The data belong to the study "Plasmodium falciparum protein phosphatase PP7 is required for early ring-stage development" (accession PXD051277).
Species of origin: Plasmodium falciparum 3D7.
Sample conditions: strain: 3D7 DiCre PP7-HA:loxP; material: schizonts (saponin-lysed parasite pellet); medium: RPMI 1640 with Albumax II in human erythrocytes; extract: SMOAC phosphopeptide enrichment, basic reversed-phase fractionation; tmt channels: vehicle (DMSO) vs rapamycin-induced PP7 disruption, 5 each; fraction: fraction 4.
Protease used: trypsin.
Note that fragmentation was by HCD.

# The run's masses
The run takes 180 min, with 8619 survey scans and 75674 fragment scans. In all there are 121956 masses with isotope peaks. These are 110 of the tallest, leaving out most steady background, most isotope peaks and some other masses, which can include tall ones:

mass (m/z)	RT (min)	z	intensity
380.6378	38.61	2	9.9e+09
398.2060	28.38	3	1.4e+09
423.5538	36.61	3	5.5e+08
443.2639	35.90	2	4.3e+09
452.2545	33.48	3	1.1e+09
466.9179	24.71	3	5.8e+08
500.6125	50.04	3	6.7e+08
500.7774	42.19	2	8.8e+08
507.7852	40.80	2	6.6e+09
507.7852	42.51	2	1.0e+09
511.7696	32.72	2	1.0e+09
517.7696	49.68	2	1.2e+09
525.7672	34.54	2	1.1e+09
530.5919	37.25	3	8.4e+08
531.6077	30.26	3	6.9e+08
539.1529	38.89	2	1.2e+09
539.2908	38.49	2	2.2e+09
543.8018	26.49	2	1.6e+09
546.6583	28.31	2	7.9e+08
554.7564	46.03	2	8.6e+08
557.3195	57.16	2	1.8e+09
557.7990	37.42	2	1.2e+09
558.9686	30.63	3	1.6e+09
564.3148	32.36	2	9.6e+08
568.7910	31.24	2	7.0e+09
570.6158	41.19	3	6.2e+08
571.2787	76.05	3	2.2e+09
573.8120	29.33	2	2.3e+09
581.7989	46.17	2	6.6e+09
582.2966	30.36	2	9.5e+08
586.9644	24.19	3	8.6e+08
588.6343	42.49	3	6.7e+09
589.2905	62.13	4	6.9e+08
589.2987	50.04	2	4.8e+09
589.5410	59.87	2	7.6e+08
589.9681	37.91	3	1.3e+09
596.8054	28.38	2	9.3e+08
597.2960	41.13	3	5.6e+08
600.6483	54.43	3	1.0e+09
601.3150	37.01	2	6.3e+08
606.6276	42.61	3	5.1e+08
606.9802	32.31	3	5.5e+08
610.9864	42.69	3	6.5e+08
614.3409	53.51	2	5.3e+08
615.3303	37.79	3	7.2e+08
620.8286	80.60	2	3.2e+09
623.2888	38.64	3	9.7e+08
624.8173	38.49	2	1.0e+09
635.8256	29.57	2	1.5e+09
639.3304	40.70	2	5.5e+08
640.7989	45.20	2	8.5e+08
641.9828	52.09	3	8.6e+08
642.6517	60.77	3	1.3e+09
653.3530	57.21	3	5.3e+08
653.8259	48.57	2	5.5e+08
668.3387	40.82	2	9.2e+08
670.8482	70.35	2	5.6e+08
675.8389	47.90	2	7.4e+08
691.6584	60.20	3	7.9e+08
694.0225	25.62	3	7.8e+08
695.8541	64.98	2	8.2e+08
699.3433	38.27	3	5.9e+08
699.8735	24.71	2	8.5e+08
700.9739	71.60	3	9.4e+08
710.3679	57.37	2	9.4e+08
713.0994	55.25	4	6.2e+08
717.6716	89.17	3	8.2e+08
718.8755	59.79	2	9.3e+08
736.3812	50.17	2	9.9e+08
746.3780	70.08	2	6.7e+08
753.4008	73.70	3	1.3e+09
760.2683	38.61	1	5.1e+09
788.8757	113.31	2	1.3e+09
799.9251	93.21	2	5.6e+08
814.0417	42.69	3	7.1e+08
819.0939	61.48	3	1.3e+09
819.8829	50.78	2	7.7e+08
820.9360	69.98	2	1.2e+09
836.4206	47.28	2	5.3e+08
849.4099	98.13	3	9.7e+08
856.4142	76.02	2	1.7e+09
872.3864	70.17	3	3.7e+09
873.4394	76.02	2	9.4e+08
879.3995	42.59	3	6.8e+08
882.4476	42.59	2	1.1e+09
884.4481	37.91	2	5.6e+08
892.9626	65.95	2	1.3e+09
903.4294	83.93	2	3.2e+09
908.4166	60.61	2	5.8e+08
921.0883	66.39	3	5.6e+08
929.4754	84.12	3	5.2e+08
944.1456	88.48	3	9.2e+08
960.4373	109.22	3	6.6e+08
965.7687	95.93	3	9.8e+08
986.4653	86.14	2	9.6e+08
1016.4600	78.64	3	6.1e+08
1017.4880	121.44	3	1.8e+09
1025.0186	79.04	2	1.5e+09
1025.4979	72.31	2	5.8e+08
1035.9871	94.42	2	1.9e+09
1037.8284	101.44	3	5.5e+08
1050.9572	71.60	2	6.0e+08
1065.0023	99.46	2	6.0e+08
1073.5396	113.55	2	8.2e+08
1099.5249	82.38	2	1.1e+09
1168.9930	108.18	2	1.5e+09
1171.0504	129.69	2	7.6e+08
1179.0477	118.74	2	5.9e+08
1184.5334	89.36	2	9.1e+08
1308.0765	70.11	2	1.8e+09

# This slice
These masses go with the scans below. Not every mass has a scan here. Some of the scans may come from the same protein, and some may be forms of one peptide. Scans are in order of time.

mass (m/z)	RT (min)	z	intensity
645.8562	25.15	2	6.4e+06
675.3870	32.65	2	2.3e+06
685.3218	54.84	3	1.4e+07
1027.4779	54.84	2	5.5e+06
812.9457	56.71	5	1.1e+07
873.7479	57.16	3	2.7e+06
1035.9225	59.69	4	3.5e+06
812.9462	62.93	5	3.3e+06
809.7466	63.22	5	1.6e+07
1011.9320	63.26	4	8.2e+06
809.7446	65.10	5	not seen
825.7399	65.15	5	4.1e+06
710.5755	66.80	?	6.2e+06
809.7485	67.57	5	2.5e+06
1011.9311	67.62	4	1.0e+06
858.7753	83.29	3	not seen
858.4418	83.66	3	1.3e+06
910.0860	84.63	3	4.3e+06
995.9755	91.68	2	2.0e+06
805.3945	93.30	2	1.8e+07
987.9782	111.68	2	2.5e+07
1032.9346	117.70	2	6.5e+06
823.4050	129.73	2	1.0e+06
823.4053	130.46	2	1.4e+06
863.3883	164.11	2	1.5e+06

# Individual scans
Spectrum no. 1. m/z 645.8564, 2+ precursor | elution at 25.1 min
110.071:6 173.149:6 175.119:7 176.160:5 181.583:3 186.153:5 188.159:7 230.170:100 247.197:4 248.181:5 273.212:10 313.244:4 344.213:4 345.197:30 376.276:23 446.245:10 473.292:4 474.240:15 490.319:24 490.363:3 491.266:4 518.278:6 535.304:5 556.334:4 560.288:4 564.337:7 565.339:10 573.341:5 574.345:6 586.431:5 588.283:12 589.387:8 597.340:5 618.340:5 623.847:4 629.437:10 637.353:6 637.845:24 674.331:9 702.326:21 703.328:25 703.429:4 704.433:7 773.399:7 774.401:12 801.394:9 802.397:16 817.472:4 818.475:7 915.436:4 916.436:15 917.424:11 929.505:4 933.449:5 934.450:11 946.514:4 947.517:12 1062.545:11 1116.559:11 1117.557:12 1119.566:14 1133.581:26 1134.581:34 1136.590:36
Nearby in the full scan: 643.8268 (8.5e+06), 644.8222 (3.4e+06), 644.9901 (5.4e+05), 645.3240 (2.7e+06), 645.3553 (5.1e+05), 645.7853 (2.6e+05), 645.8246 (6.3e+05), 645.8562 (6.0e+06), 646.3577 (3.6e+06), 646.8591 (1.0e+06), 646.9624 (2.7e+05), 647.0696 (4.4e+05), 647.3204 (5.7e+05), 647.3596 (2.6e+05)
What it could be:
1) (+229.16)-DENNVNK(+229.16) 99%
Protein: AP complex subunit beta (PF3D7_0528100, Q8I3I6)
Peak identities:
376.276	y1
490.319	y2
589.387	y3
703.429	y4
817.472	y5
946.514	y6
345.197	b1
474.240	b2
588.283	b3
702.326	b4
801.394	b5
915.436	b6
473.292	y2-NH3
446.245	a2
560.288	a3
674.331	a4
773.399	a5
230.170	cleaved tag

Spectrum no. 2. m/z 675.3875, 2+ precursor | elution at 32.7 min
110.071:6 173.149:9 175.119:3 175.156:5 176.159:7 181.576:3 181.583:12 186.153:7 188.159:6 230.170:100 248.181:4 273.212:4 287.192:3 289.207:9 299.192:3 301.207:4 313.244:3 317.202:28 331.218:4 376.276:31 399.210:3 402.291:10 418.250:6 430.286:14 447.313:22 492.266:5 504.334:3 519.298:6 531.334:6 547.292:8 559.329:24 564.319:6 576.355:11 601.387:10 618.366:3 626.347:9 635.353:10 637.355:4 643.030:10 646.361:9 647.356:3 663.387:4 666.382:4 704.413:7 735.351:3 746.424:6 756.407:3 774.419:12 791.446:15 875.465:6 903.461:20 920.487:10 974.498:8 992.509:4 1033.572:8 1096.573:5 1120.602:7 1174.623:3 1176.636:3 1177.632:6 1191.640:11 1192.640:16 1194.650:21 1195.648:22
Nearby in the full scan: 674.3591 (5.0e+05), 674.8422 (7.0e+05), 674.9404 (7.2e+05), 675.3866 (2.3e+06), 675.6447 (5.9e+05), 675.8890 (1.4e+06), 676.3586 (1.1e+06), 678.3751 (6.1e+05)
What it could be:
1) (+229.16)-SIESQEAK(+229.16) 99%
Protein: Small ribosomal subunit protein eS12 (RPS12, O97249)
Peak identities:
376.276	y1
447.313	y2
576.355	y3
704.413	y4
791.446	y5
920.487	y6
1033.572	y7
317.202	b1
430.286	b2
559.329	b3
646.361	b4
774.419	b5
903.461	b6
974.498	b7
756.407	b5-H2O
289.207	a1
402.291	a2
531.334	a3
618.366	a4
746.424	a5
875.465	a6
666.382	prec-H2O++
230.170	cleaved tag

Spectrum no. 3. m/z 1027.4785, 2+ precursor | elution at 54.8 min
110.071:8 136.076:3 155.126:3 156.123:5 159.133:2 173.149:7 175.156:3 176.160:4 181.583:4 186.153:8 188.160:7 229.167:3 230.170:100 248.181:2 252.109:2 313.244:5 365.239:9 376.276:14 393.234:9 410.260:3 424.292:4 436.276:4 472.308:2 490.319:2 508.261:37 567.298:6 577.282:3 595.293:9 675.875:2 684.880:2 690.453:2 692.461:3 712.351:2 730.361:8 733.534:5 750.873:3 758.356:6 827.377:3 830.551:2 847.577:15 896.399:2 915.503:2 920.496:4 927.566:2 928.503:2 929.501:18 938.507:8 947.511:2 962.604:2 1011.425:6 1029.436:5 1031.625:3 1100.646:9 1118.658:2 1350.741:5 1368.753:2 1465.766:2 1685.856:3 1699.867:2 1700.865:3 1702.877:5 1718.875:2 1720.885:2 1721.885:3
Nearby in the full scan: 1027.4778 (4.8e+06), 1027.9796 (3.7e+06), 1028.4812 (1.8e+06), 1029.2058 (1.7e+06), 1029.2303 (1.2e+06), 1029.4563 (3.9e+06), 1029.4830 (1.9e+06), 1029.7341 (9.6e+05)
What it could be:
1) (+229.16)-YDSYS(+79.97)S(+79.97)DNK(+229.16)K(+229.16) 95%
Protein: AP complex subunit beta (PF3D7_0528100, Q8I3I6)
Peak identities:
376.276	y1
733.534	y2
847.577	y3
962.604	y4
393.234	b1
508.261	b2
595.293	b3
758.356	b4
830.551	y3-NH3
1031.625	y5-H3PO4
577.282	b3-H2O
827.377	b5-H3PO4
365.239	a1
567.298	a3
730.361	a4
136.076	imm(Y)
230.170	cleaved tag

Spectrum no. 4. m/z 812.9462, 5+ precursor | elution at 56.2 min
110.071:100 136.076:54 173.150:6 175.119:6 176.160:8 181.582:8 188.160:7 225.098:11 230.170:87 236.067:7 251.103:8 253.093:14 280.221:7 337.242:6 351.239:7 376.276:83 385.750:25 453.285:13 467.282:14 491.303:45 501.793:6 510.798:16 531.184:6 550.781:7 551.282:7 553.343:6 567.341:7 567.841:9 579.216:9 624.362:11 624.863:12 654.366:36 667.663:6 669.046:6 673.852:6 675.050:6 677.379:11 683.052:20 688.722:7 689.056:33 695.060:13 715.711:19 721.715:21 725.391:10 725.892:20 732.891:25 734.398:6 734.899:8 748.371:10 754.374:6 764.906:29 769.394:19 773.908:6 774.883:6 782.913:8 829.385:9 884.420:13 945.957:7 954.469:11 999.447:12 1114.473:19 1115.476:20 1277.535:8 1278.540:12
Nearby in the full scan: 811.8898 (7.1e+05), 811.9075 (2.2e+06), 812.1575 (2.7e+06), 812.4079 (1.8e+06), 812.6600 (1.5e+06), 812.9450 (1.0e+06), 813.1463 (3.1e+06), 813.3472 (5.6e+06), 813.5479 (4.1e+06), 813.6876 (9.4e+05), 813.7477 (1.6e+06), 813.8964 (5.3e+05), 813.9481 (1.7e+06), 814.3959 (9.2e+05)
What it could be:
1) (+229.16)-K(+229.16)NS(+79.97)YSLNSDNNNDHM(+15.99)QDDHYDDDDYDK(+229.16) 98%
Protein: AP complex subunit beta (PF3D7_0528100, Q8I3I6)
Peak identities:
376.276	y1
491.303	y2
654.366	y3
769.394	y4
884.420	y5
999.447	y6
1114.473	y7
1277.535	y8
351.239	b2++
385.750	b3-H3PO4++
467.282	b4-H3PO4++
510.798	b5-H3PO4++
550.781	b5-H2O++
567.341	b6-H3PO4++
624.362	b7-H3PO4++
725.391	b9-H3PO4++
225.098	DH-CO internal
251.103	YS internal
253.093	DH internal
531.184	S(+79.97)YSL internal
110.071	imm(H)
136.076	imm(Y)
230.170	cleaved tag
551.282	b5-H2O++ 13C
567.841	b6-H3PO4++ 13C
624.863	b7-H3PO4++ 13C
1115.476	y7 13C
1278.540	y8 13C

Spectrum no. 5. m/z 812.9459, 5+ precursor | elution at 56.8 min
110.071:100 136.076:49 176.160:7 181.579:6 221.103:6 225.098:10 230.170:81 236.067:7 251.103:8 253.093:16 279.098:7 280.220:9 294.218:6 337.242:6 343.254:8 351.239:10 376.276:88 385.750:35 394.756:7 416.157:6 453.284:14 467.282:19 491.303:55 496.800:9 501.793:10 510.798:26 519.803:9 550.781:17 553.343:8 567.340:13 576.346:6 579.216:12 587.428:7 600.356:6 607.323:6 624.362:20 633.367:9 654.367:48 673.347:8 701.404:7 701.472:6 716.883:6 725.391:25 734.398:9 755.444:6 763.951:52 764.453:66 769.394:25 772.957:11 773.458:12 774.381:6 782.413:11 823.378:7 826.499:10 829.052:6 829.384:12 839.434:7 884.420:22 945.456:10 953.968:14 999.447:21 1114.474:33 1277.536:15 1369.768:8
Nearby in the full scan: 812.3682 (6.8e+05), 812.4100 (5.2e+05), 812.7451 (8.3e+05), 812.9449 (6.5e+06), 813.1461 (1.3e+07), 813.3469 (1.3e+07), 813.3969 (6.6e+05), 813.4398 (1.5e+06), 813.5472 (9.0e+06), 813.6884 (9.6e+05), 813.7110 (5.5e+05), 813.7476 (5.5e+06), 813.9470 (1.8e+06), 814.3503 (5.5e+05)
Same precursor as scan 4. Shared peaks include scan 4's y1, y2, y3, y4, y5, y6, y7 and y8.
What it could be:
1) (+229.16)-K(+229.16)NS(+79.97)YSLNSDNNNDHM(+15.99)QDDHYDDDDYDK(+229.16) 95%
Protein: AP complex subunit beta (PF3D7_0528100, Q8I3I6)
Peak identities:
376.276	y1
491.303	y2
654.367	y3
769.394	y4
884.420	y5
999.447	y6
1114.474	y7
1277.536	y8
587.428	b1
294.218	b1++
701.472	b2
351.239	b2++
673.347	b7++
774.381	b9++
385.750	b3-H3PO4++
467.282	b4-H3PO4++
510.798	b5-H3PO4++
550.781	b5-H2O++
567.340	b6-H3PO4++
607.323	b6-H2O++
624.362	b7-H3PO4++
725.391	b9-H3PO4++
782.413	b10-H3PO4++
839.434	b11-H3PO4++
953.968	b13-H3PO4++
225.098	DH-CO internal
251.103	YS internal
253.093	DH internal
279.098	YD internal
416.157	DHY internal
110.071	imm(H)
136.076	imm(Y)
230.170	cleaved tag

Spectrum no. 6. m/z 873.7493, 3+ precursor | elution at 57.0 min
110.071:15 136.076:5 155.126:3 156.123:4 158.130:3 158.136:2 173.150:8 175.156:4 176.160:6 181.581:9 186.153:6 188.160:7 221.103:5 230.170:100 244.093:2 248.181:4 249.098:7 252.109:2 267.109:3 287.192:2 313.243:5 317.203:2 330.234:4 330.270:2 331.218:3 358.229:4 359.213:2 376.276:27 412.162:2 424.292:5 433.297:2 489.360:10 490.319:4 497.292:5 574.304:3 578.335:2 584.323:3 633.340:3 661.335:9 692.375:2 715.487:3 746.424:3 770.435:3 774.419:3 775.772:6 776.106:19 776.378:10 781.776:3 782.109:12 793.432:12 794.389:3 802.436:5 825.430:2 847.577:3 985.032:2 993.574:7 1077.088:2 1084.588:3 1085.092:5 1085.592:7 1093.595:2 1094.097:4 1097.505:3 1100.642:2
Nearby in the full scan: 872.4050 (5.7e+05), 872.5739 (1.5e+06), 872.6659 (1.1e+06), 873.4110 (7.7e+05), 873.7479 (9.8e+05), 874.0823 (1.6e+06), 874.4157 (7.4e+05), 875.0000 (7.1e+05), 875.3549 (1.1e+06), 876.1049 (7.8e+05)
What it could be:
1) (+229.16)-QK(+229.16)YDS(+79.97)YS(+79.97)S(+79.97)DNK(+229.16)K(+229.16) 10%
2) (+229.16)-QK(+229.16)YDSY(+79.97)S(+79.97)S(+79.97)DNK(+229.16)K(+229.16) 10%
3) (+229.16)-QK(+229.16)YDS(+79.97)Y(+79.97)SS(+79.97)DNK(+229.16)K(+229.16) 5%
4) (+229.16)-QK(+229.16)YDS(+79.97)Y(+79.97)S(+79.97)SDNK(+229.16)K(+229.16) 5%
5) something unlisted 70%
These differ only in where the modification sits.
Protein: AP complex subunit beta (PF3D7_0528100, Q8I3I6), if the peptide is right
Peak identities under the best match:
376.276	y1
847.577	y3
424.292	y3++
358.229	b1
715.487	b2
993.574	b4
497.292	b4++
330.234	a1
136.076	imm(Y)
230.170	cleaved tag

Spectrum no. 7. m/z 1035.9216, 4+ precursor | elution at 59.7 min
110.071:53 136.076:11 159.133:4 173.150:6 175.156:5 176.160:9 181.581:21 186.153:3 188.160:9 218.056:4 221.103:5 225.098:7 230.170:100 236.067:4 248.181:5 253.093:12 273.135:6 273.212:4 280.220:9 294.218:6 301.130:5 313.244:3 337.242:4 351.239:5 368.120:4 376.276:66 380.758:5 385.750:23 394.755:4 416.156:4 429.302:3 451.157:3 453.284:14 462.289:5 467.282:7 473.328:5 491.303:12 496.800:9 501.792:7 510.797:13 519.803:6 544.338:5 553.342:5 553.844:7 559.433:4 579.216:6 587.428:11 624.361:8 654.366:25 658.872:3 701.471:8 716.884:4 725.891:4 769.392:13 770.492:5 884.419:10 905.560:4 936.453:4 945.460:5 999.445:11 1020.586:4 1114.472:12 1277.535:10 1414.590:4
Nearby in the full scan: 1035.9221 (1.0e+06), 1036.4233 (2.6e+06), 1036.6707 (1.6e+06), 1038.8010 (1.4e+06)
Compared with scan 4, this peptide measures about 79.96 Da heavier. Shared peaks include that scan's y1, y2, y3, y4, y5, y6, y7 and y8.
What it could be:
1) (+229.16)-K(+229.16)NS(+79.97)YSLNS(+79.97)DNNNDHM(+15.99)QDDHYDDDDYDK(+229.16) 95%
Protein: AP complex subunit beta (PF3D7_0528100, Q8I3I6)
Peak identities:
376.276	y1
491.303	y2
654.366	y3
769.392	y4
884.419	y5
999.445	y6
1114.472	y7
1277.535	y8
1414.590	y9
587.428	b1
294.218	b1++
701.471	b2
351.239	b2++
770.492	b3-H3PO4
385.750	b3-H3PO4++
467.282	b4-H3PO4++
1020.586	b5-H3PO4
510.797	b5-H3PO4++
624.361	b7-H3PO4++
559.433	a1
225.098	DH-CO internal
253.093	DH internal
273.135	HY-CO internal
301.130	HY internal
368.120	DDH internal
416.156	DHY internal
110.071	imm(H)
136.076	imm(Y)
230.170	cleaved tag

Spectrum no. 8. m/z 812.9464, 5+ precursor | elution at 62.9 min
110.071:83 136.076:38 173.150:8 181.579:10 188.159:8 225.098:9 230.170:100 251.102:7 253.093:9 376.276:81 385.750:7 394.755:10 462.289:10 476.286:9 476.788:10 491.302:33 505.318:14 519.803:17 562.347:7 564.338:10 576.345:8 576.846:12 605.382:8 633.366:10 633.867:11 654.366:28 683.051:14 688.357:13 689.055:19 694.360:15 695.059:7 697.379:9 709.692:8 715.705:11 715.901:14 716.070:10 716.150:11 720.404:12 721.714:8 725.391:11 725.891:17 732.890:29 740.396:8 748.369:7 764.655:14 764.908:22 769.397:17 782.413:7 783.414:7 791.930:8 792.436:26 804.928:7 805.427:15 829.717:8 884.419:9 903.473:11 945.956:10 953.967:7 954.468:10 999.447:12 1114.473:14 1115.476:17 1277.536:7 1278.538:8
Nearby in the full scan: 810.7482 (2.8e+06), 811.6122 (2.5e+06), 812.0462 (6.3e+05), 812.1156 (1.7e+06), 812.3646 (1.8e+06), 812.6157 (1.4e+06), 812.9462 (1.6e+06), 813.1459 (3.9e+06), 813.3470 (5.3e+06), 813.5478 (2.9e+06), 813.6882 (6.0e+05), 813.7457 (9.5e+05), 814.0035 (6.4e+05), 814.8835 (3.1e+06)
Same precursor as scan 4, but 7 min later. A modification may sit on another residue here, which would move the fragments between the two sites. Shared peaks include scan 4's y1, y2, y3, y4, y5, y6, y7 and y8.
What it could be:
1) (+229.16)-K(+229.16)NSYSLNS(+79.97)DNNNDHM(+15.99)QDDHYDDDDYDK(+229.16) 99%
Protein: AP complex subunit beta (PF3D7_0528100, Q8I3I6)
Peak identities:
376.276	y1
491.302	y2
654.366	y3
769.397	y4
884.419	y5
999.447	y6
1114.473	y7
1277.536	y8
394.755	b3++
476.286	b4++
519.803	b5++
576.345	b6++
633.366	b7++
385.750	b3-H2O++
725.391	b9-H3PO4++
782.413	b10-H3PO4++
953.967	b13-H3PO4++
225.098	DH-CO internal
251.102	SY internal
253.093	DH internal
110.071	imm(H)
136.076	imm(Y)
230.170	cleaved tag
476.788	b4++ 13C
633.867	b7++ 13C
725.891	b9-H3PO4++ 13C
954.468	b13-H3PO4++ 13C
1115.476	y7 13C
1278.538	y8 13C

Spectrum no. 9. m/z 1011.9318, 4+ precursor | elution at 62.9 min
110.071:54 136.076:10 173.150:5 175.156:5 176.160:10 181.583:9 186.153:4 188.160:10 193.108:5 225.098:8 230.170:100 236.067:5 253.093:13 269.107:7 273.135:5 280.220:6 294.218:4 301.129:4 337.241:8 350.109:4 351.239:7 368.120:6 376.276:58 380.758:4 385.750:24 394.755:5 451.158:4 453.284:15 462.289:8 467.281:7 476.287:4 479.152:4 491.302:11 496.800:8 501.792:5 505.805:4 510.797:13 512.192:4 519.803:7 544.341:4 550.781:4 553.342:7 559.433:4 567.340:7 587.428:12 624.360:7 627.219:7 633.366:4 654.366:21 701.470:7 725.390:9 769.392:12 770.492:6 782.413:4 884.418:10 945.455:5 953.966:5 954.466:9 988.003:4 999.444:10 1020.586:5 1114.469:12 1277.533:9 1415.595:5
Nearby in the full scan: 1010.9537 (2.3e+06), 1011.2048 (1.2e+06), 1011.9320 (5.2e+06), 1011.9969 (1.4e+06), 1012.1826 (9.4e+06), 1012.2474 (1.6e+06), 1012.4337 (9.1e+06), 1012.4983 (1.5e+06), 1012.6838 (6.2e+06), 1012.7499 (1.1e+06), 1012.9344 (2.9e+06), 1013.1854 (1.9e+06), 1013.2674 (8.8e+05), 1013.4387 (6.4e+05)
Compared with scan 5, this peptide measures about 16.00 Da lighter. Shared peaks include scan 5's y1, y2, y3, y4, y5, y6, y7 and y8.
What it could be:
1) (+229.16)-K(+229.16)NS(+79.97)YSLNSDNNNDHMQDDHYDDDDYDK(+229.16) 90%
2) (+229.16)-K(+229.16)NSYS(+79.97)LNSDNNNDHMQDDHYDDDDYDK(+229.16) 10%
These differ only in where the modification sits.
Protein: AP complex subunit beta (PF3D7_0528100, Q8I3I6)
Peak identities under the best match:
376.276	y1
491.302	y2
654.366	y3
769.392	y4
884.418	y5
999.444	y6
1114.469	y7
1277.533	y8
587.428	b1
294.218	b1++
701.470	b2
351.239	b2++
770.492	b3-H3PO4
385.750	b3-H3PO4++
467.281	b4-H3PO4++
1020.586	b5-H3PO4
510.797	b5-H3PO4++
550.781	b5-H2O++
567.340	b6-H3PO4++
624.360	b7-H3PO4++
725.390	b9-H3PO4++
782.413	b10-H3PO4++
953.966	b13-H3PO4++
559.433	a1
225.098	DH-CO internal
253.093	DH internal
269.107	HM internal
273.135	HY-CO internal
301.129	HY internal
368.120	DDH internal
512.192	DHMQ internal
110.071	imm(H)
136.076	imm(Y)
230.170	cleaved tag
954.466	b13-H3PO4++ 13C

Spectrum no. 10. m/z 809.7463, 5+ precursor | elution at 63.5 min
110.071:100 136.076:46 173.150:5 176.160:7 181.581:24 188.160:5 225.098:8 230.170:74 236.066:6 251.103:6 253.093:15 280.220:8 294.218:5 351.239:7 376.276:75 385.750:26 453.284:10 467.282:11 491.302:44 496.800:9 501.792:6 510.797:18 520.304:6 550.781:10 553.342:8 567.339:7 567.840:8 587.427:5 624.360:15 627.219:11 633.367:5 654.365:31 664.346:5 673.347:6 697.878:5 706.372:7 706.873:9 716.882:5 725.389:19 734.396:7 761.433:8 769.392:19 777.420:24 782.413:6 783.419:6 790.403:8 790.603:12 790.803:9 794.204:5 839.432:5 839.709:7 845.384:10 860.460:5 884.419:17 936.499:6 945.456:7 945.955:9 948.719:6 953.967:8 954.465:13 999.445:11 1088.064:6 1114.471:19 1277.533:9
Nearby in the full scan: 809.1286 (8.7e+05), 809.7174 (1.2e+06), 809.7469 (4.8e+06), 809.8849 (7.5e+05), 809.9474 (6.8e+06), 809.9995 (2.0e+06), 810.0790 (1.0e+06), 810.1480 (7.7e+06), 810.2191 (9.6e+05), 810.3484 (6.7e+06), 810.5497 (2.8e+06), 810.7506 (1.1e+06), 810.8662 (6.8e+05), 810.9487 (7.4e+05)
Same neutral mass as scan 9, at another charge. Recurring here: scan 9's y1, y2, y3, y4, y5, y6, y7 and y8.
What it could be:
1) (+229.16)-K(+229.16)NS(+79.97)YSLNSDNNNDHMQDDHYDDDDYDK(+229.16) 98%
Protein: AP complex subunit beta (PF3D7_0528100, Q8I3I6)
Peak identities:
376.276	y1
491.302	y2
654.365	y3
769.392	y4
884.419	y5
999.445	y6
1114.471	y7
1277.533	y8
587.427	b1
294.218	b1++
351.239	b2++
673.347	b7++
385.750	b3-H3PO4++
467.282	b4-H3PO4++
510.797	b5-H3PO4++
550.781	b5-H2O++
567.339	b6-H3PO4++
624.360	b7-H3PO4++
664.346	b7-H2O++
725.389	b9-H3PO4++
782.413	b10-H3PO4++
839.432	b11-H3PO4++
953.967	b13-H3PO4++
225.098	DH-CO internal
251.103	YS internal
253.093	DH internal
110.071	imm(H)
136.076	imm(Y)
230.170	cleaved tag
567.840	b6-H3PO4++ 13C
954.465	b13-H3PO4++ 13C

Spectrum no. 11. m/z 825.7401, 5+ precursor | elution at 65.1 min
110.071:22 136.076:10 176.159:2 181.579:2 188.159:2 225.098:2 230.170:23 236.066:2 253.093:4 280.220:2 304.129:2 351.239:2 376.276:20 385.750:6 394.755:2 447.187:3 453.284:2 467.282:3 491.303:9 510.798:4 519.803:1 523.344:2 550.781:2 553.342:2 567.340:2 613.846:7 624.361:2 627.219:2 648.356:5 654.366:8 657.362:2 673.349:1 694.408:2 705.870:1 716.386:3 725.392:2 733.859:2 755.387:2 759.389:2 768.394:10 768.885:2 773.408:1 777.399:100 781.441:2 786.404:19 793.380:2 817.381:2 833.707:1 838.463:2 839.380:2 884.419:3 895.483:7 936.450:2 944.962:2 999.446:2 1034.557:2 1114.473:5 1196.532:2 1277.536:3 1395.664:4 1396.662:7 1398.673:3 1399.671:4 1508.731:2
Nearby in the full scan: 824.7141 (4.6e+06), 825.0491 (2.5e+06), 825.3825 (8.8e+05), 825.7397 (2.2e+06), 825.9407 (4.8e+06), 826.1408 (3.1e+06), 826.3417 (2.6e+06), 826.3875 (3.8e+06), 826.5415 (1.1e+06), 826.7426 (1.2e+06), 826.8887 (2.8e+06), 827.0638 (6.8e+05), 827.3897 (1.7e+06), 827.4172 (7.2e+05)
Against scan 9, this peptide measures about 79.97 Da heavier. The peaks in common include scan 9's b2++, y1, y2, y3, y5, y6, y7 and y8.
What it could be:
1) (+229.16)-K(+229.16)NS(+79.97)YSLNS(+79.97)DNNNDHMQDDHYDDDDYDK(+229.16) 75%
2) (+229.16)-K(+229.16)NS(+79.97)YSLNSDNNNDHMQDDHY(+79.97)DDDDYDK(+229.16) 20%
These differ only in where the modification sits.
Protein: AP complex subunit beta (PF3D7_0528100, Q8I3I6)
Peak identities under the best match:
376.276	y1
491.303	y2
654.366	y3
884.419	y5
999.446	y6
1114.473	y7
1277.536	y8
351.239	b2++
673.349	b7++
385.750	b3-H3PO4++
467.282	b4-H3PO4++
510.798	b5-H3PO4++
550.781	b5-H2O++
567.340	b6-H3PO4++
624.361	b7-H3PO4++
110.071	imm(H)
136.076	imm(Y)
230.170	cleaved tag

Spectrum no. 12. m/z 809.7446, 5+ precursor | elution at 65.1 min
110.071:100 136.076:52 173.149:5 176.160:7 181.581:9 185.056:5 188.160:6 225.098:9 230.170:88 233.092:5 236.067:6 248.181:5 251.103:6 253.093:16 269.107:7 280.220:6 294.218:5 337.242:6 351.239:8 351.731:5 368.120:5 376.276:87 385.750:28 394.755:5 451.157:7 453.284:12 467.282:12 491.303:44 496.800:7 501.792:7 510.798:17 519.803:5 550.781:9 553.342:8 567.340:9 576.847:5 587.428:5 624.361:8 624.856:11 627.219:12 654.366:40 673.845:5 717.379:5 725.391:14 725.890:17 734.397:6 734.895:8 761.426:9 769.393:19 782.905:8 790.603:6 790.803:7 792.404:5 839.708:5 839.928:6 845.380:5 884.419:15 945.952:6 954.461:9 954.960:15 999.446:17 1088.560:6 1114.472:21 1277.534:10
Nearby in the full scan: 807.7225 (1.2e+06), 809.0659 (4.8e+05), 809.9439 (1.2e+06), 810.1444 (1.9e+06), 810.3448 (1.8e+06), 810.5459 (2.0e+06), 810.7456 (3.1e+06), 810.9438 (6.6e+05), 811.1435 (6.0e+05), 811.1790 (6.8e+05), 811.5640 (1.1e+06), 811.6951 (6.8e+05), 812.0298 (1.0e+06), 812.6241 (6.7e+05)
The same precursor as scan 10, but 2 min later. Shared peaks include scan 10's y1, y2, y3, y4, y5, y6, y7 and y8.
What it could be:
1) (+229.16)-K(+229.16)NS(+79.97)YSLNSDNNNDHMQDDHYDDDDYDK(+229.16) 95%
Protein: AP complex subunit beta (PF3D7_0528100, Q8I3I6)
Peak identities:
376.276	y1
491.303	y2
654.366	y3
769.393	y4
884.419	y5
999.446	y6
1114.472	y7
1277.534	y8
587.428	b1
294.218	b1++
351.239	b2++
385.750	b3-H3PO4++
467.282	b4-H3PO4++
510.798	b5-H3PO4++
550.781	b5-H2O++
567.340	b6-H3PO4++
624.361	b7-H3PO4++
725.391	b9-H3PO4++
225.098	DH-CO internal
233.092	YS-H2O internal
251.103	YS internal
253.093	DH internal
269.107	HM internal
368.120	DDH internal
110.071	imm(H)
136.076	imm(Y)
230.170	cleaved tag
725.890	b9-H3PO4++ 13C

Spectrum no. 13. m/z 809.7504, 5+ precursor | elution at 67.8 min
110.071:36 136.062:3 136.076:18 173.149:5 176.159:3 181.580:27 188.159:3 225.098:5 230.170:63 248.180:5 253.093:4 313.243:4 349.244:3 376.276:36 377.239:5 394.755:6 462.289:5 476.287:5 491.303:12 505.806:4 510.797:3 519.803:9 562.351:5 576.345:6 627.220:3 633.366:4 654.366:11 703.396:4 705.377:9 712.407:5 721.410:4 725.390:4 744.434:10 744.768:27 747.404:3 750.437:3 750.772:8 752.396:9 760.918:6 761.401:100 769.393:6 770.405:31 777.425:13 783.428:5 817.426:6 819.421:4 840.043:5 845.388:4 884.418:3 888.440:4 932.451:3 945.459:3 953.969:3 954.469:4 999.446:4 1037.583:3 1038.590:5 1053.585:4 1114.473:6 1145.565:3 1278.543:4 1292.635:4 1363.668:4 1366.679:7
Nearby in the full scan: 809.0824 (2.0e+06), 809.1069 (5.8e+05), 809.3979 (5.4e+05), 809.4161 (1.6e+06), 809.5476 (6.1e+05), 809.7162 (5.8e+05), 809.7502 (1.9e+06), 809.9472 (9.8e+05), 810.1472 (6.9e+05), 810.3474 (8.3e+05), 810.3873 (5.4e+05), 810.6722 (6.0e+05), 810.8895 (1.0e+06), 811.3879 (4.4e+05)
The same neutral mass as scan 9, at another charge, but 5 min later. A modification may sit on another residue here, which would move the fragments between the two sites. The peaks in common include that scan's y1, y2, y3, y4, y5, y6 and y7.
What it could be:
1) (+229.16)-K(+229.16)NSYSLNS(+79.97)DNNNDHMQDDHYDDDDYDK(+229.16) 95%
Protein: AP complex subunit beta (PF3D7_0528100, Q8I3I6)
Peak identities:
376.276	y1
491.303	y2
654.366	y3
769.393	y4
884.418	y5
999.446	y6
1114.473	y7
394.755	b3++
476.287	b4++
1038.590	b5
519.803	b5++
576.345	b6++
633.366	b7++
510.797	b5-H2O++
725.390	b9-H3PO4++
953.969	b13-H3PO4++
110.071	imm(H)
136.076	imm(Y)
230.170	cleaved tag
954.469	b13-H3PO4++ 13C

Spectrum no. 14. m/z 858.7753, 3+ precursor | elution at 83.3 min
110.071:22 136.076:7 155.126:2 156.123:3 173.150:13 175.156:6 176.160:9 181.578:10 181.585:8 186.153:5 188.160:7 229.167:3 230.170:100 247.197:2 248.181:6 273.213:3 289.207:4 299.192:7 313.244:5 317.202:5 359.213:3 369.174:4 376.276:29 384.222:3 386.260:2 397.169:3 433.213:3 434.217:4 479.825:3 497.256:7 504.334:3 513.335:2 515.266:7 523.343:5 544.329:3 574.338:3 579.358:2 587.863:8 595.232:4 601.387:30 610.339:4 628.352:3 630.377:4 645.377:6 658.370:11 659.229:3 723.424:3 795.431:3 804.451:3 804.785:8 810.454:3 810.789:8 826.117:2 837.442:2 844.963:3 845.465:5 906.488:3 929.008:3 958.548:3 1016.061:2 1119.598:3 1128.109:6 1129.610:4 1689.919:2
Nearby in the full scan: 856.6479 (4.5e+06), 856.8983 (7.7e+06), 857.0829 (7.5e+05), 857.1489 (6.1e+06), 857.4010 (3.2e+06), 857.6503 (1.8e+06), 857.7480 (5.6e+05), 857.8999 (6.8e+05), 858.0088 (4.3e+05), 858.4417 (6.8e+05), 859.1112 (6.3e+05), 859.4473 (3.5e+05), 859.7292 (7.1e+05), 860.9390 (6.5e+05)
What it could be:
1) (+229.16)-S(+79.97)M(+15.99)DLIGLNDDESK(+229.16)PQK(+229.16) as its M+1 isotope 95%
2) (+229.16)-S(+79.97)M(+15.99)DLIGLN(+0.98)DDESK(+229.16)PQK(+229.16) 5%
The extra dalton could be deamidation or an isotope peak.
Protein: AP complex subunit beta (PF3D7_0528100, Q8I3I6)
Peak identities under the best match:
376.276	y1
504.334	y2
601.387	y3
479.825	y4++
523.343	y5++
587.863	y6++
645.377	y7++
844.963	y11++
397.169	b1
659.229	b3
595.232	b3-CH4SO
369.174	a1
574.338	ESK(+229.16) internal
230.170	cleaved tag
845.465	y11++ 13C

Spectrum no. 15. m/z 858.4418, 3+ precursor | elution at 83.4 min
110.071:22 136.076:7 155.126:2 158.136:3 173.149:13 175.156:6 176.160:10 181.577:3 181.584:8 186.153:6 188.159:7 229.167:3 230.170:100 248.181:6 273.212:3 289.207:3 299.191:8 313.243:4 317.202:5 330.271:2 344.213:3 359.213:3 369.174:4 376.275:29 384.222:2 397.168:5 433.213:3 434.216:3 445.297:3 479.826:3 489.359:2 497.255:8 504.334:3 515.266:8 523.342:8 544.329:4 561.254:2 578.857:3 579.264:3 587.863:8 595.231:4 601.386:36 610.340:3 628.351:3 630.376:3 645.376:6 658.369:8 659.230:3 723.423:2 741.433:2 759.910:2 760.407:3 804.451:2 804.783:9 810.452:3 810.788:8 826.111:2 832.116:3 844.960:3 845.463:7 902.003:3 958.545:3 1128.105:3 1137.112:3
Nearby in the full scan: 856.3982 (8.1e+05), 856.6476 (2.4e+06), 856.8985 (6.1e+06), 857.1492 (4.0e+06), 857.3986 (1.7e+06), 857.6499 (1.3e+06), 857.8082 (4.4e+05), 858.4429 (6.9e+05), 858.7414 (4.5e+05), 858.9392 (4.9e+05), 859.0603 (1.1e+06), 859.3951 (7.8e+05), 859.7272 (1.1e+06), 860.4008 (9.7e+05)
What it could be:
1) (+229.16)-S(+79.97)M(+15.99)DLIGLNDDESK(+229.16)PQK(+229.16) 99%
Protein: AP complex subunit beta (PF3D7_0528100, Q8I3I6)
Peak identities:
376.275	y1
504.334	y2
601.386	y3
479.826	y4++
523.342	y5++
587.863	y6++
645.376	y7++
759.910	y9++
844.960	y11++
397.168	b1
659.230	b3
578.857	y6-H2O++
561.254	b3-H3PO4
595.231	b3-CH4SO
369.174	a1
230.170	cleaved tag
760.407	y9++ 13C

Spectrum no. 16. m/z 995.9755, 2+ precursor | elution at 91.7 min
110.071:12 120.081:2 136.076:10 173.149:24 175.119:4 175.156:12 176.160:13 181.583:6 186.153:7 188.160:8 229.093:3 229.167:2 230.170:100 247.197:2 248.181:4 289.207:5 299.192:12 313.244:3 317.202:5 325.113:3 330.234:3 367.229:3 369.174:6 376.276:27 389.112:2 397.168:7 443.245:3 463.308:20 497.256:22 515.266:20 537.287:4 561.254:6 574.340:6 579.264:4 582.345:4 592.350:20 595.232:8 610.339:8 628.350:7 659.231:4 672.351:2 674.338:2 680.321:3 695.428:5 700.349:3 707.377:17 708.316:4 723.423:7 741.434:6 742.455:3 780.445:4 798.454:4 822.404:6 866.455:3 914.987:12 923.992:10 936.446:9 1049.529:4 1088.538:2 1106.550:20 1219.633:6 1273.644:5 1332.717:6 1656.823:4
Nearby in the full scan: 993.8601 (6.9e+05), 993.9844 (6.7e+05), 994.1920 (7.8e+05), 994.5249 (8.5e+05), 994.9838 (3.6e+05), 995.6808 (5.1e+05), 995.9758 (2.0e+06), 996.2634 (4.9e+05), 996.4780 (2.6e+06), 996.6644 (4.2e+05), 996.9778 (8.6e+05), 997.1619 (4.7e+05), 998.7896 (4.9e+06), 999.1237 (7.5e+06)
Against scan 15, this peptide measures about 582.37 Da lighter. The peaks in common include that scan's b1, b3 and y1.
What it could be:
1) (+229.16)-S(+79.97)M(+15.99)DLIGLNDDESK(+229.16) 99%
Protein: AP complex subunit beta (PF3D7_0528100, Q8I3I6)
Peak identities:
376.276	y1
463.308	y2
592.350	y3
707.377	y4
822.404	y5
936.446	y6
1049.529	y7
1106.550	y8
1219.633	y9
1332.717	y10
397.168	b1
659.231	b3
574.340	y3-H2O
1088.538	y8-H2O
561.254	b3-H3PO4
595.232	b3-CH4SO
674.338	b4-H3PO4
708.316	b4-CH4SO
369.174	a1
230.170	cleaved tag

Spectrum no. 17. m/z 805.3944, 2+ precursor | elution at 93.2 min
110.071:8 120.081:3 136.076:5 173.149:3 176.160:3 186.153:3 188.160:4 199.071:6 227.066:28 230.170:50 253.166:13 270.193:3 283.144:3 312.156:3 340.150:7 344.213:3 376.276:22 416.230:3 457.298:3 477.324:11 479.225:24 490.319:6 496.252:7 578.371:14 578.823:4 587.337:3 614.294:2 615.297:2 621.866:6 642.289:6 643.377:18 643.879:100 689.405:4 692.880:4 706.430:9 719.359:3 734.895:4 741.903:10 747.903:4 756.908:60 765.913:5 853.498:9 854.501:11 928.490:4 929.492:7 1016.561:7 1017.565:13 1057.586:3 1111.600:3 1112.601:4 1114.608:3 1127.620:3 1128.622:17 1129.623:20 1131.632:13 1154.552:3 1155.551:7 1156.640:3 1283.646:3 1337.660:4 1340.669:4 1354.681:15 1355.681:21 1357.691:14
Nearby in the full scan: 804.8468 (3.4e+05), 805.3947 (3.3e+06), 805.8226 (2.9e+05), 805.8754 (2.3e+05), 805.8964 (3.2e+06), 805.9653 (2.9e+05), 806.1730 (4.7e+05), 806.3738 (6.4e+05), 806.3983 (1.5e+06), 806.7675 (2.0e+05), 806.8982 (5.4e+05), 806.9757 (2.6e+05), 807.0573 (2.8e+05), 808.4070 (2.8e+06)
What it could be:
1) (+42.01)-S(+79.97)DLRYFQTTK(+229.16) 99%
Protein: AP complex subunit beta (PF3D7_0528100, Q8I3I6)
Peak identities:
376.276	y1
477.324	y2
578.371	y3
706.430	y4
853.498	y5
1016.561	y6
643.377	y8++
689.405	y4-NH3
227.066	b2-H3PO4
340.150	b3-H3PO4
496.252	b4-H3PO4
120.081	imm(F)
136.076	imm(Y)
230.170	cleaved tag

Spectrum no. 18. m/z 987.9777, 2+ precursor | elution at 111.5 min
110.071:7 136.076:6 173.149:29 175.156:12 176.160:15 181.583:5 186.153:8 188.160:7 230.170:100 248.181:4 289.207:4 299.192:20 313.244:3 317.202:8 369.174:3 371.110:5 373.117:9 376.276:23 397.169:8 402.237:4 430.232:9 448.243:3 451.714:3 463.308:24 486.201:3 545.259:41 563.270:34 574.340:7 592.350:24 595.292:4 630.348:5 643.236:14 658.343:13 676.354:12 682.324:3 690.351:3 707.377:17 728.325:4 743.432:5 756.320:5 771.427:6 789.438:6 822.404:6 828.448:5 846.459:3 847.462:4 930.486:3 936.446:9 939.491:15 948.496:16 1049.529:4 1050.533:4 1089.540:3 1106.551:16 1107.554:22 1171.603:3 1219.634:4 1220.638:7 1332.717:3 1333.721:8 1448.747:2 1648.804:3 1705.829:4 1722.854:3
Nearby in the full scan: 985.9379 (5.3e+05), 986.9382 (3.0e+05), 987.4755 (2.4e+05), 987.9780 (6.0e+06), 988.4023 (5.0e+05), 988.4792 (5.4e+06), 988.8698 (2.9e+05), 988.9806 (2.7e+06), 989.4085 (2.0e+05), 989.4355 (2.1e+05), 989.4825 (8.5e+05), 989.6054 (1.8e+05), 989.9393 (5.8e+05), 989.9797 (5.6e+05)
Against scan 16, the neutral mass is about 16.00 Da lighter. Shared peaks include that scan's y3, y4, y5, y6, y7, y8, y9 and y10. Moved by the same mass: scan 16's b3 to 643.236.
What it could be:
1) (+229.16)-S(+79.97)MDLIGLNDDESK(+229.16) 99%
Protein: AP complex subunit beta (PF3D7_0528100, Q8I3I6)
Peak identities:
376.276	y1
463.308	y2
592.350	y3
707.377	y4
822.404	y5
936.446	y6
1049.529	y7
1106.551	y8
1219.634	y9
1332.717	y10
397.169	b1
643.236	b3
756.320	b4
574.340	y3-H2O
690.351	y4-NH3
430.232	b2-H3PO4
545.259	b3-H3PO4
658.343	b4-H3PO4
771.427	b5-H3PO4
828.448	b6-H3PO4
369.174	a1
728.325	a4
230.170	cleaved tag
1050.533	y7 13C
1107.554	y8 13C

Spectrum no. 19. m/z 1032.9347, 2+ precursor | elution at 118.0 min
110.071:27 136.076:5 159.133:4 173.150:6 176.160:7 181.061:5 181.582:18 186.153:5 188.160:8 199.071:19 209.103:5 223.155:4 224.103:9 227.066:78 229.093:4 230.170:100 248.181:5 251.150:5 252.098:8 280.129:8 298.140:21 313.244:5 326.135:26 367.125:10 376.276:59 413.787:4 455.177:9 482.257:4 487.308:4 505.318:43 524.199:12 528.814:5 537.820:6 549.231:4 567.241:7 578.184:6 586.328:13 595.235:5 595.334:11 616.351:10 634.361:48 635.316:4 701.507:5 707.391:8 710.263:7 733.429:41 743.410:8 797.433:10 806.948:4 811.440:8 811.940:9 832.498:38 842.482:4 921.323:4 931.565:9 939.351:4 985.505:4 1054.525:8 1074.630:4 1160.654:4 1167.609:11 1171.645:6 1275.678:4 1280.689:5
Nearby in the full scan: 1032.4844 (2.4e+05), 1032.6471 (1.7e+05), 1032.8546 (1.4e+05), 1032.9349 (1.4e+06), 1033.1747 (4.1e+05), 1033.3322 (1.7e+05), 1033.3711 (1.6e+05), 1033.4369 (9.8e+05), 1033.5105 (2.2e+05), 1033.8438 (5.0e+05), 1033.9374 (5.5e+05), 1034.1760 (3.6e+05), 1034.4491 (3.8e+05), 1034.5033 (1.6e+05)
What it could be:
1) (+42.01)-S(+79.97)DVES(+79.97)ADNNVVVEEK(+229.16) 99%
Protein: Small ribosomal subunit protein eS12 (RPS12, O97249)
Peak identities:
376.276	y1
505.318	y2
634.361	y3
733.429	y4
832.498	y5
931.565	y6
487.308	y2-H2O
616.351	y3-H2O
227.066	b2-H3PO4
326.135	b3-H3PO4
455.177	b4-H3PO4
229.093	NN internal
230.170	cleaved tag

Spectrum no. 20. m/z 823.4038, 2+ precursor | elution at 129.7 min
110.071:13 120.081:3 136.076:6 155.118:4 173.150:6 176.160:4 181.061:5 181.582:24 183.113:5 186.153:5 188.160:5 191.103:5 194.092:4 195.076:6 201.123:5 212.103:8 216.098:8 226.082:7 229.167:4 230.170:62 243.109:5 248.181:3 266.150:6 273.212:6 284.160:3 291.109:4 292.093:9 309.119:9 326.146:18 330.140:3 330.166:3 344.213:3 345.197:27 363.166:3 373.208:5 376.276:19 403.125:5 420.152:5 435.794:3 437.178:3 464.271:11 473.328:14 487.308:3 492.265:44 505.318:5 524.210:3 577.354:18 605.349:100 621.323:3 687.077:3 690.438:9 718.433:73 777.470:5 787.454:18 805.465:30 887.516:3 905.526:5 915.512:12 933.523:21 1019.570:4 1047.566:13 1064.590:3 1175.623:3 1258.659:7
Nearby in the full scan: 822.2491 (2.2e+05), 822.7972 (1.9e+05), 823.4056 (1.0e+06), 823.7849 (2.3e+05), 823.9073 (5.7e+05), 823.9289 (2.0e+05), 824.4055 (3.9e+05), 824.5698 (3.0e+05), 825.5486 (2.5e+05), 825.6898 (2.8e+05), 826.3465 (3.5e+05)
What it could be:
1) (+229.16)-DFLLSQNQT(+79.97)VTA 95%
Protein: Small ribosomal subunit protein eS12 (RPS12, O97249)
Peak identities:
191.103	y2
345.197	b1
492.265	b2
605.349	b3
718.433	b4
805.465	b5
933.523	b6
1047.566	b7
1175.623	b8
373.208	y4-H3PO4
787.454	b5-H2O
915.512	b6-H2O
1258.659	b9-H3PO4
464.271	a2
577.354	a3
690.438	a4
777.470	a5
905.526	a6
1019.570	a7
183.113	LS-H2O internal
201.123	LS internal
216.098	SQ internal
243.109	QN internal
330.140	SQN internal
120.081	imm(F)
230.170	cleaved tag

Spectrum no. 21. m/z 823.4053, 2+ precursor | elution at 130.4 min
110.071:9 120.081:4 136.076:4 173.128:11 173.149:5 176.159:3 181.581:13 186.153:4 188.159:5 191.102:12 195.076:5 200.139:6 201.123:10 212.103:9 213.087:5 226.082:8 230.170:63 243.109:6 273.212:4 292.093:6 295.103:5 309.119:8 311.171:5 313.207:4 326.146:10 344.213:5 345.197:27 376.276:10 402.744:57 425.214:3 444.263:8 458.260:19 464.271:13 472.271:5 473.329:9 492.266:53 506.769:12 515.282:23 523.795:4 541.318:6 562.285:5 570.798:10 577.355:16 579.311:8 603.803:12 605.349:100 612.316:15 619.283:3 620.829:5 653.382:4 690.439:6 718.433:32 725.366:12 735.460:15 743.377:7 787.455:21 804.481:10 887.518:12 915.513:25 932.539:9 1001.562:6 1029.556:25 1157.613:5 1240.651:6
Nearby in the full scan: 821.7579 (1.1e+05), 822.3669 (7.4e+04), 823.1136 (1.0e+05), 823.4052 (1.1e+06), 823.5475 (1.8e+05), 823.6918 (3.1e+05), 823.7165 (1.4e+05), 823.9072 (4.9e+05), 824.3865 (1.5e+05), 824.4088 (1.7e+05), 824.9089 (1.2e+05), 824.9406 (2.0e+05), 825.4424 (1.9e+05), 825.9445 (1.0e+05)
Same precursor as scan 20. A modification may sit on another residue here, which would move the fragments between the two sites. The peaks in common include scan 20's b1, b2, b3, b4 and y2.
What it could be:
1) (+229.16)-DFLLS(+79.97)QNQTVTA 99%
Protein: Small ribosomal subunit protein eS12 (RPS12, O97249)
Peak identities:
191.102	y2
345.197	b1
492.266	b2
605.349	b3
718.433	b4
787.455	b5-H3PO4
915.513	b6-H3PO4
1029.556	b7-H3PO4
1157.613	b8-H3PO4
464.271	a2
577.355	a3
690.439	a4
173.128	TV-CO internal
201.123	TV internal
243.109	QN internal
120.081	imm(F)
230.170	cleaved tag

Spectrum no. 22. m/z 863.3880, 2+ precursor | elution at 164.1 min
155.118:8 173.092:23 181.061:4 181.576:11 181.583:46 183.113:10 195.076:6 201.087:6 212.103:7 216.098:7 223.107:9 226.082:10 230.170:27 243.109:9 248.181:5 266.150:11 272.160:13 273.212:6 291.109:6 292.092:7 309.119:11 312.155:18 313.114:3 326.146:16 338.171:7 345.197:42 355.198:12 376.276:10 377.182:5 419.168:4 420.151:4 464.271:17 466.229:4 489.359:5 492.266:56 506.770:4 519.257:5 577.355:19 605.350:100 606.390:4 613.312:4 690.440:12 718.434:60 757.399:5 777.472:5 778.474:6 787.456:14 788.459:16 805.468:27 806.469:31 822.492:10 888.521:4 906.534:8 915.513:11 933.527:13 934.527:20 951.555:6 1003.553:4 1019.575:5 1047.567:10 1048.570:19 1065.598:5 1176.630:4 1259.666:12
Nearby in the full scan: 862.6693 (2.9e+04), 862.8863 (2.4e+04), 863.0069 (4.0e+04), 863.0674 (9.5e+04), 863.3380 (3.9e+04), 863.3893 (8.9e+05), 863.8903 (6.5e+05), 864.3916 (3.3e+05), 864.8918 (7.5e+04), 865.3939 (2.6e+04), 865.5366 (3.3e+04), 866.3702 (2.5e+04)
Against scan 21, this peptide measures about 79.97 Da heavier. Shared peaks include scan 21's b1, b2, b3 and b4.
What it could be:
1) (+229.16)-DFLLSQNQT(+79.97)VT(+79.97)A 99%
Protein: Small ribosomal subunit protein eS12 (RPS12, O97249)
Peak identities:
345.197	b1
492.266	b2
605.350	b3
718.434	b4
805.468	b5
933.527	b6
1047.567	b7
173.092	y2-H3PO4
272.160	y3-H3PO4
787.456	b5-H2O
915.513	b6-H2O
464.271	a2
577.355	a3
690.440	a4
777.472	a5
1019.575	a7
216.098	SQ internal
243.109	QN internal
230.170	cleaved tag

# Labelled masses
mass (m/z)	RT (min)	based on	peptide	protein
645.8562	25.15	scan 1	(+229.16)-DENNVNK(+229.16)	AP complex subunit beta (Q8I3I6)
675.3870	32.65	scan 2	(+229.16)-SIESQEAK(+229.16)	RPS12
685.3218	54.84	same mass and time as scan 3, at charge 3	(+229.16)-YDSYS(+79.97)S(+79.97)DNK(+229.16)K(+229.16)	AP complex subunit beta (Q8I3I6)
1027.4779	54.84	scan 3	(+229.16)-YDSYS(+79.97)S(+79.97)DNK(+229.16)K(+229.16)	AP complex subunit beta (Q8I3I6)
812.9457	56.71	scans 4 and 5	(+229.16)-K(+229.16)NS(+79.97)YSLNSDNNNDHM(+15.99)QDDHYDDDDYDK(+229.16)	AP complex subunit beta (Q8I3I6)
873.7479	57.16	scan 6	(+229.16)-QK(+229.16)YDS(+79.97)YS(+79.97)S(+79.97)DNK(+229.16)K(+229.16) (only a guess)	AP complex subunit beta (Q8I3I6), if the peptide is right
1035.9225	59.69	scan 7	(+229.16)-K(+229.16)NS(+79.97)YSLNS(+79.97)DNNNDHM(+15.99)QDDHYDDDDYDK(+229.16)	AP complex subunit beta (Q8I3I6)
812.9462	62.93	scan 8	(+229.16)-K(+229.16)NSYSLNS(+79.97)DNNNDHM(+15.99)QDDHYDDDDYDK(+229.16)	AP complex subunit beta (Q8I3I6)
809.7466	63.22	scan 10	(+229.16)-K(+229.16)NS(+79.97)YSLNSDNNNDHMQDDHYDDDDYDK(+229.16)	AP complex subunit beta (Q8I3I6)
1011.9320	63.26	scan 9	(+229.16)-K(+229.16)NS(+79.97)YSLNSDNNNDHMQDDHYDDDDYDK(+229.16) (site uncertain)	AP complex subunit beta (Q8I3I6)
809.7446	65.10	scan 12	(+229.16)-K(+229.16)NS(+79.97)YSLNSDNNNDHMQDDHYDDDDYDK(+229.16)	AP complex subunit beta (Q8I3I6)
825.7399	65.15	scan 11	(+229.16)-K(+229.16)NS(+79.97)YSLNS(+79.97)DNNNDHMQDDHYDDDDYDK(+229.16) (site uncertain)	AP complex subunit beta (Q8I3I6)
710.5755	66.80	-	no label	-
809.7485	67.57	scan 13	(+229.16)-K(+229.16)NSYSLNS(+79.97)DNNNDHMQDDHYDDDDYDK(+229.16)	AP complex subunit beta (Q8I3I6)
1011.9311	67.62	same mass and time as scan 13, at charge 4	(+229.16)-K(+229.16)NSYSLNS(+79.97)DNNNDHMQDDHYDDDDYDK(+229.16)	AP complex subunit beta (Q8I3I6)
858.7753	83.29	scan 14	(+229.16)-S(+79.97)M(+15.99)DLIGLNDDESK(+229.16)PQK(+229.16) as its M+1 isotope	AP complex subunit beta (Q8I3I6)
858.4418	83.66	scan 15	(+229.16)-S(+79.97)M(+15.99)DLIGLNDDESK(+229.16)PQK(+229.16)	AP complex subunit beta (Q8I3I6)
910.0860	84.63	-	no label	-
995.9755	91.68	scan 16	(+229.16)-S(+79.97)M(+15.99)DLIGLNDDESK(+229.16)	AP complex subunit beta (Q8I3I6)
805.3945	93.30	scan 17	(+42.01)-S(+79.97)DLRYFQTTK(+229.16)	AP complex subunit beta (Q8I3I6)
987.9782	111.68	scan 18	(+229.16)-S(+79.97)MDLIGLNDDESK(+229.16)	AP complex subunit beta (Q8I3I6)
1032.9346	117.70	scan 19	(+42.01)-S(+79.97)DVES(+79.97)ADNNVVVEEK(+229.16)	RPS12
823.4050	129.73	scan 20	(+229.16)-DFLLSQNQT(+79.97)VTA	RPS12
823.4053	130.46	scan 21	(+229.16)-DFLLS(+79.97)QNQTVTA	RPS12
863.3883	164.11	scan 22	(+229.16)-DFLLSQNQT(+79.97)VT(+79.97)A	RPS12

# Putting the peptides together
- Scans 1, 3, 4, 5, 7, 8, 9, 10, 11, 12, 13, 14, 15, 16, 17 and 18: 6 peptides of AP complex subunit beta (PF3D7_0528100, Q8I3I6). These scans cover residues 2-11, 203-209, 587-613, 629-638 and 669-684 of its 929 residues. Scan 6 may belong here too.
- Scans 2, 19, 20, 21 and 22: 3 peptides of Small ribosomal subunit protein eS12 (RPS12, O97249). These scans cover residues 2-16, 48-55 and 130-141 of its 141 residues.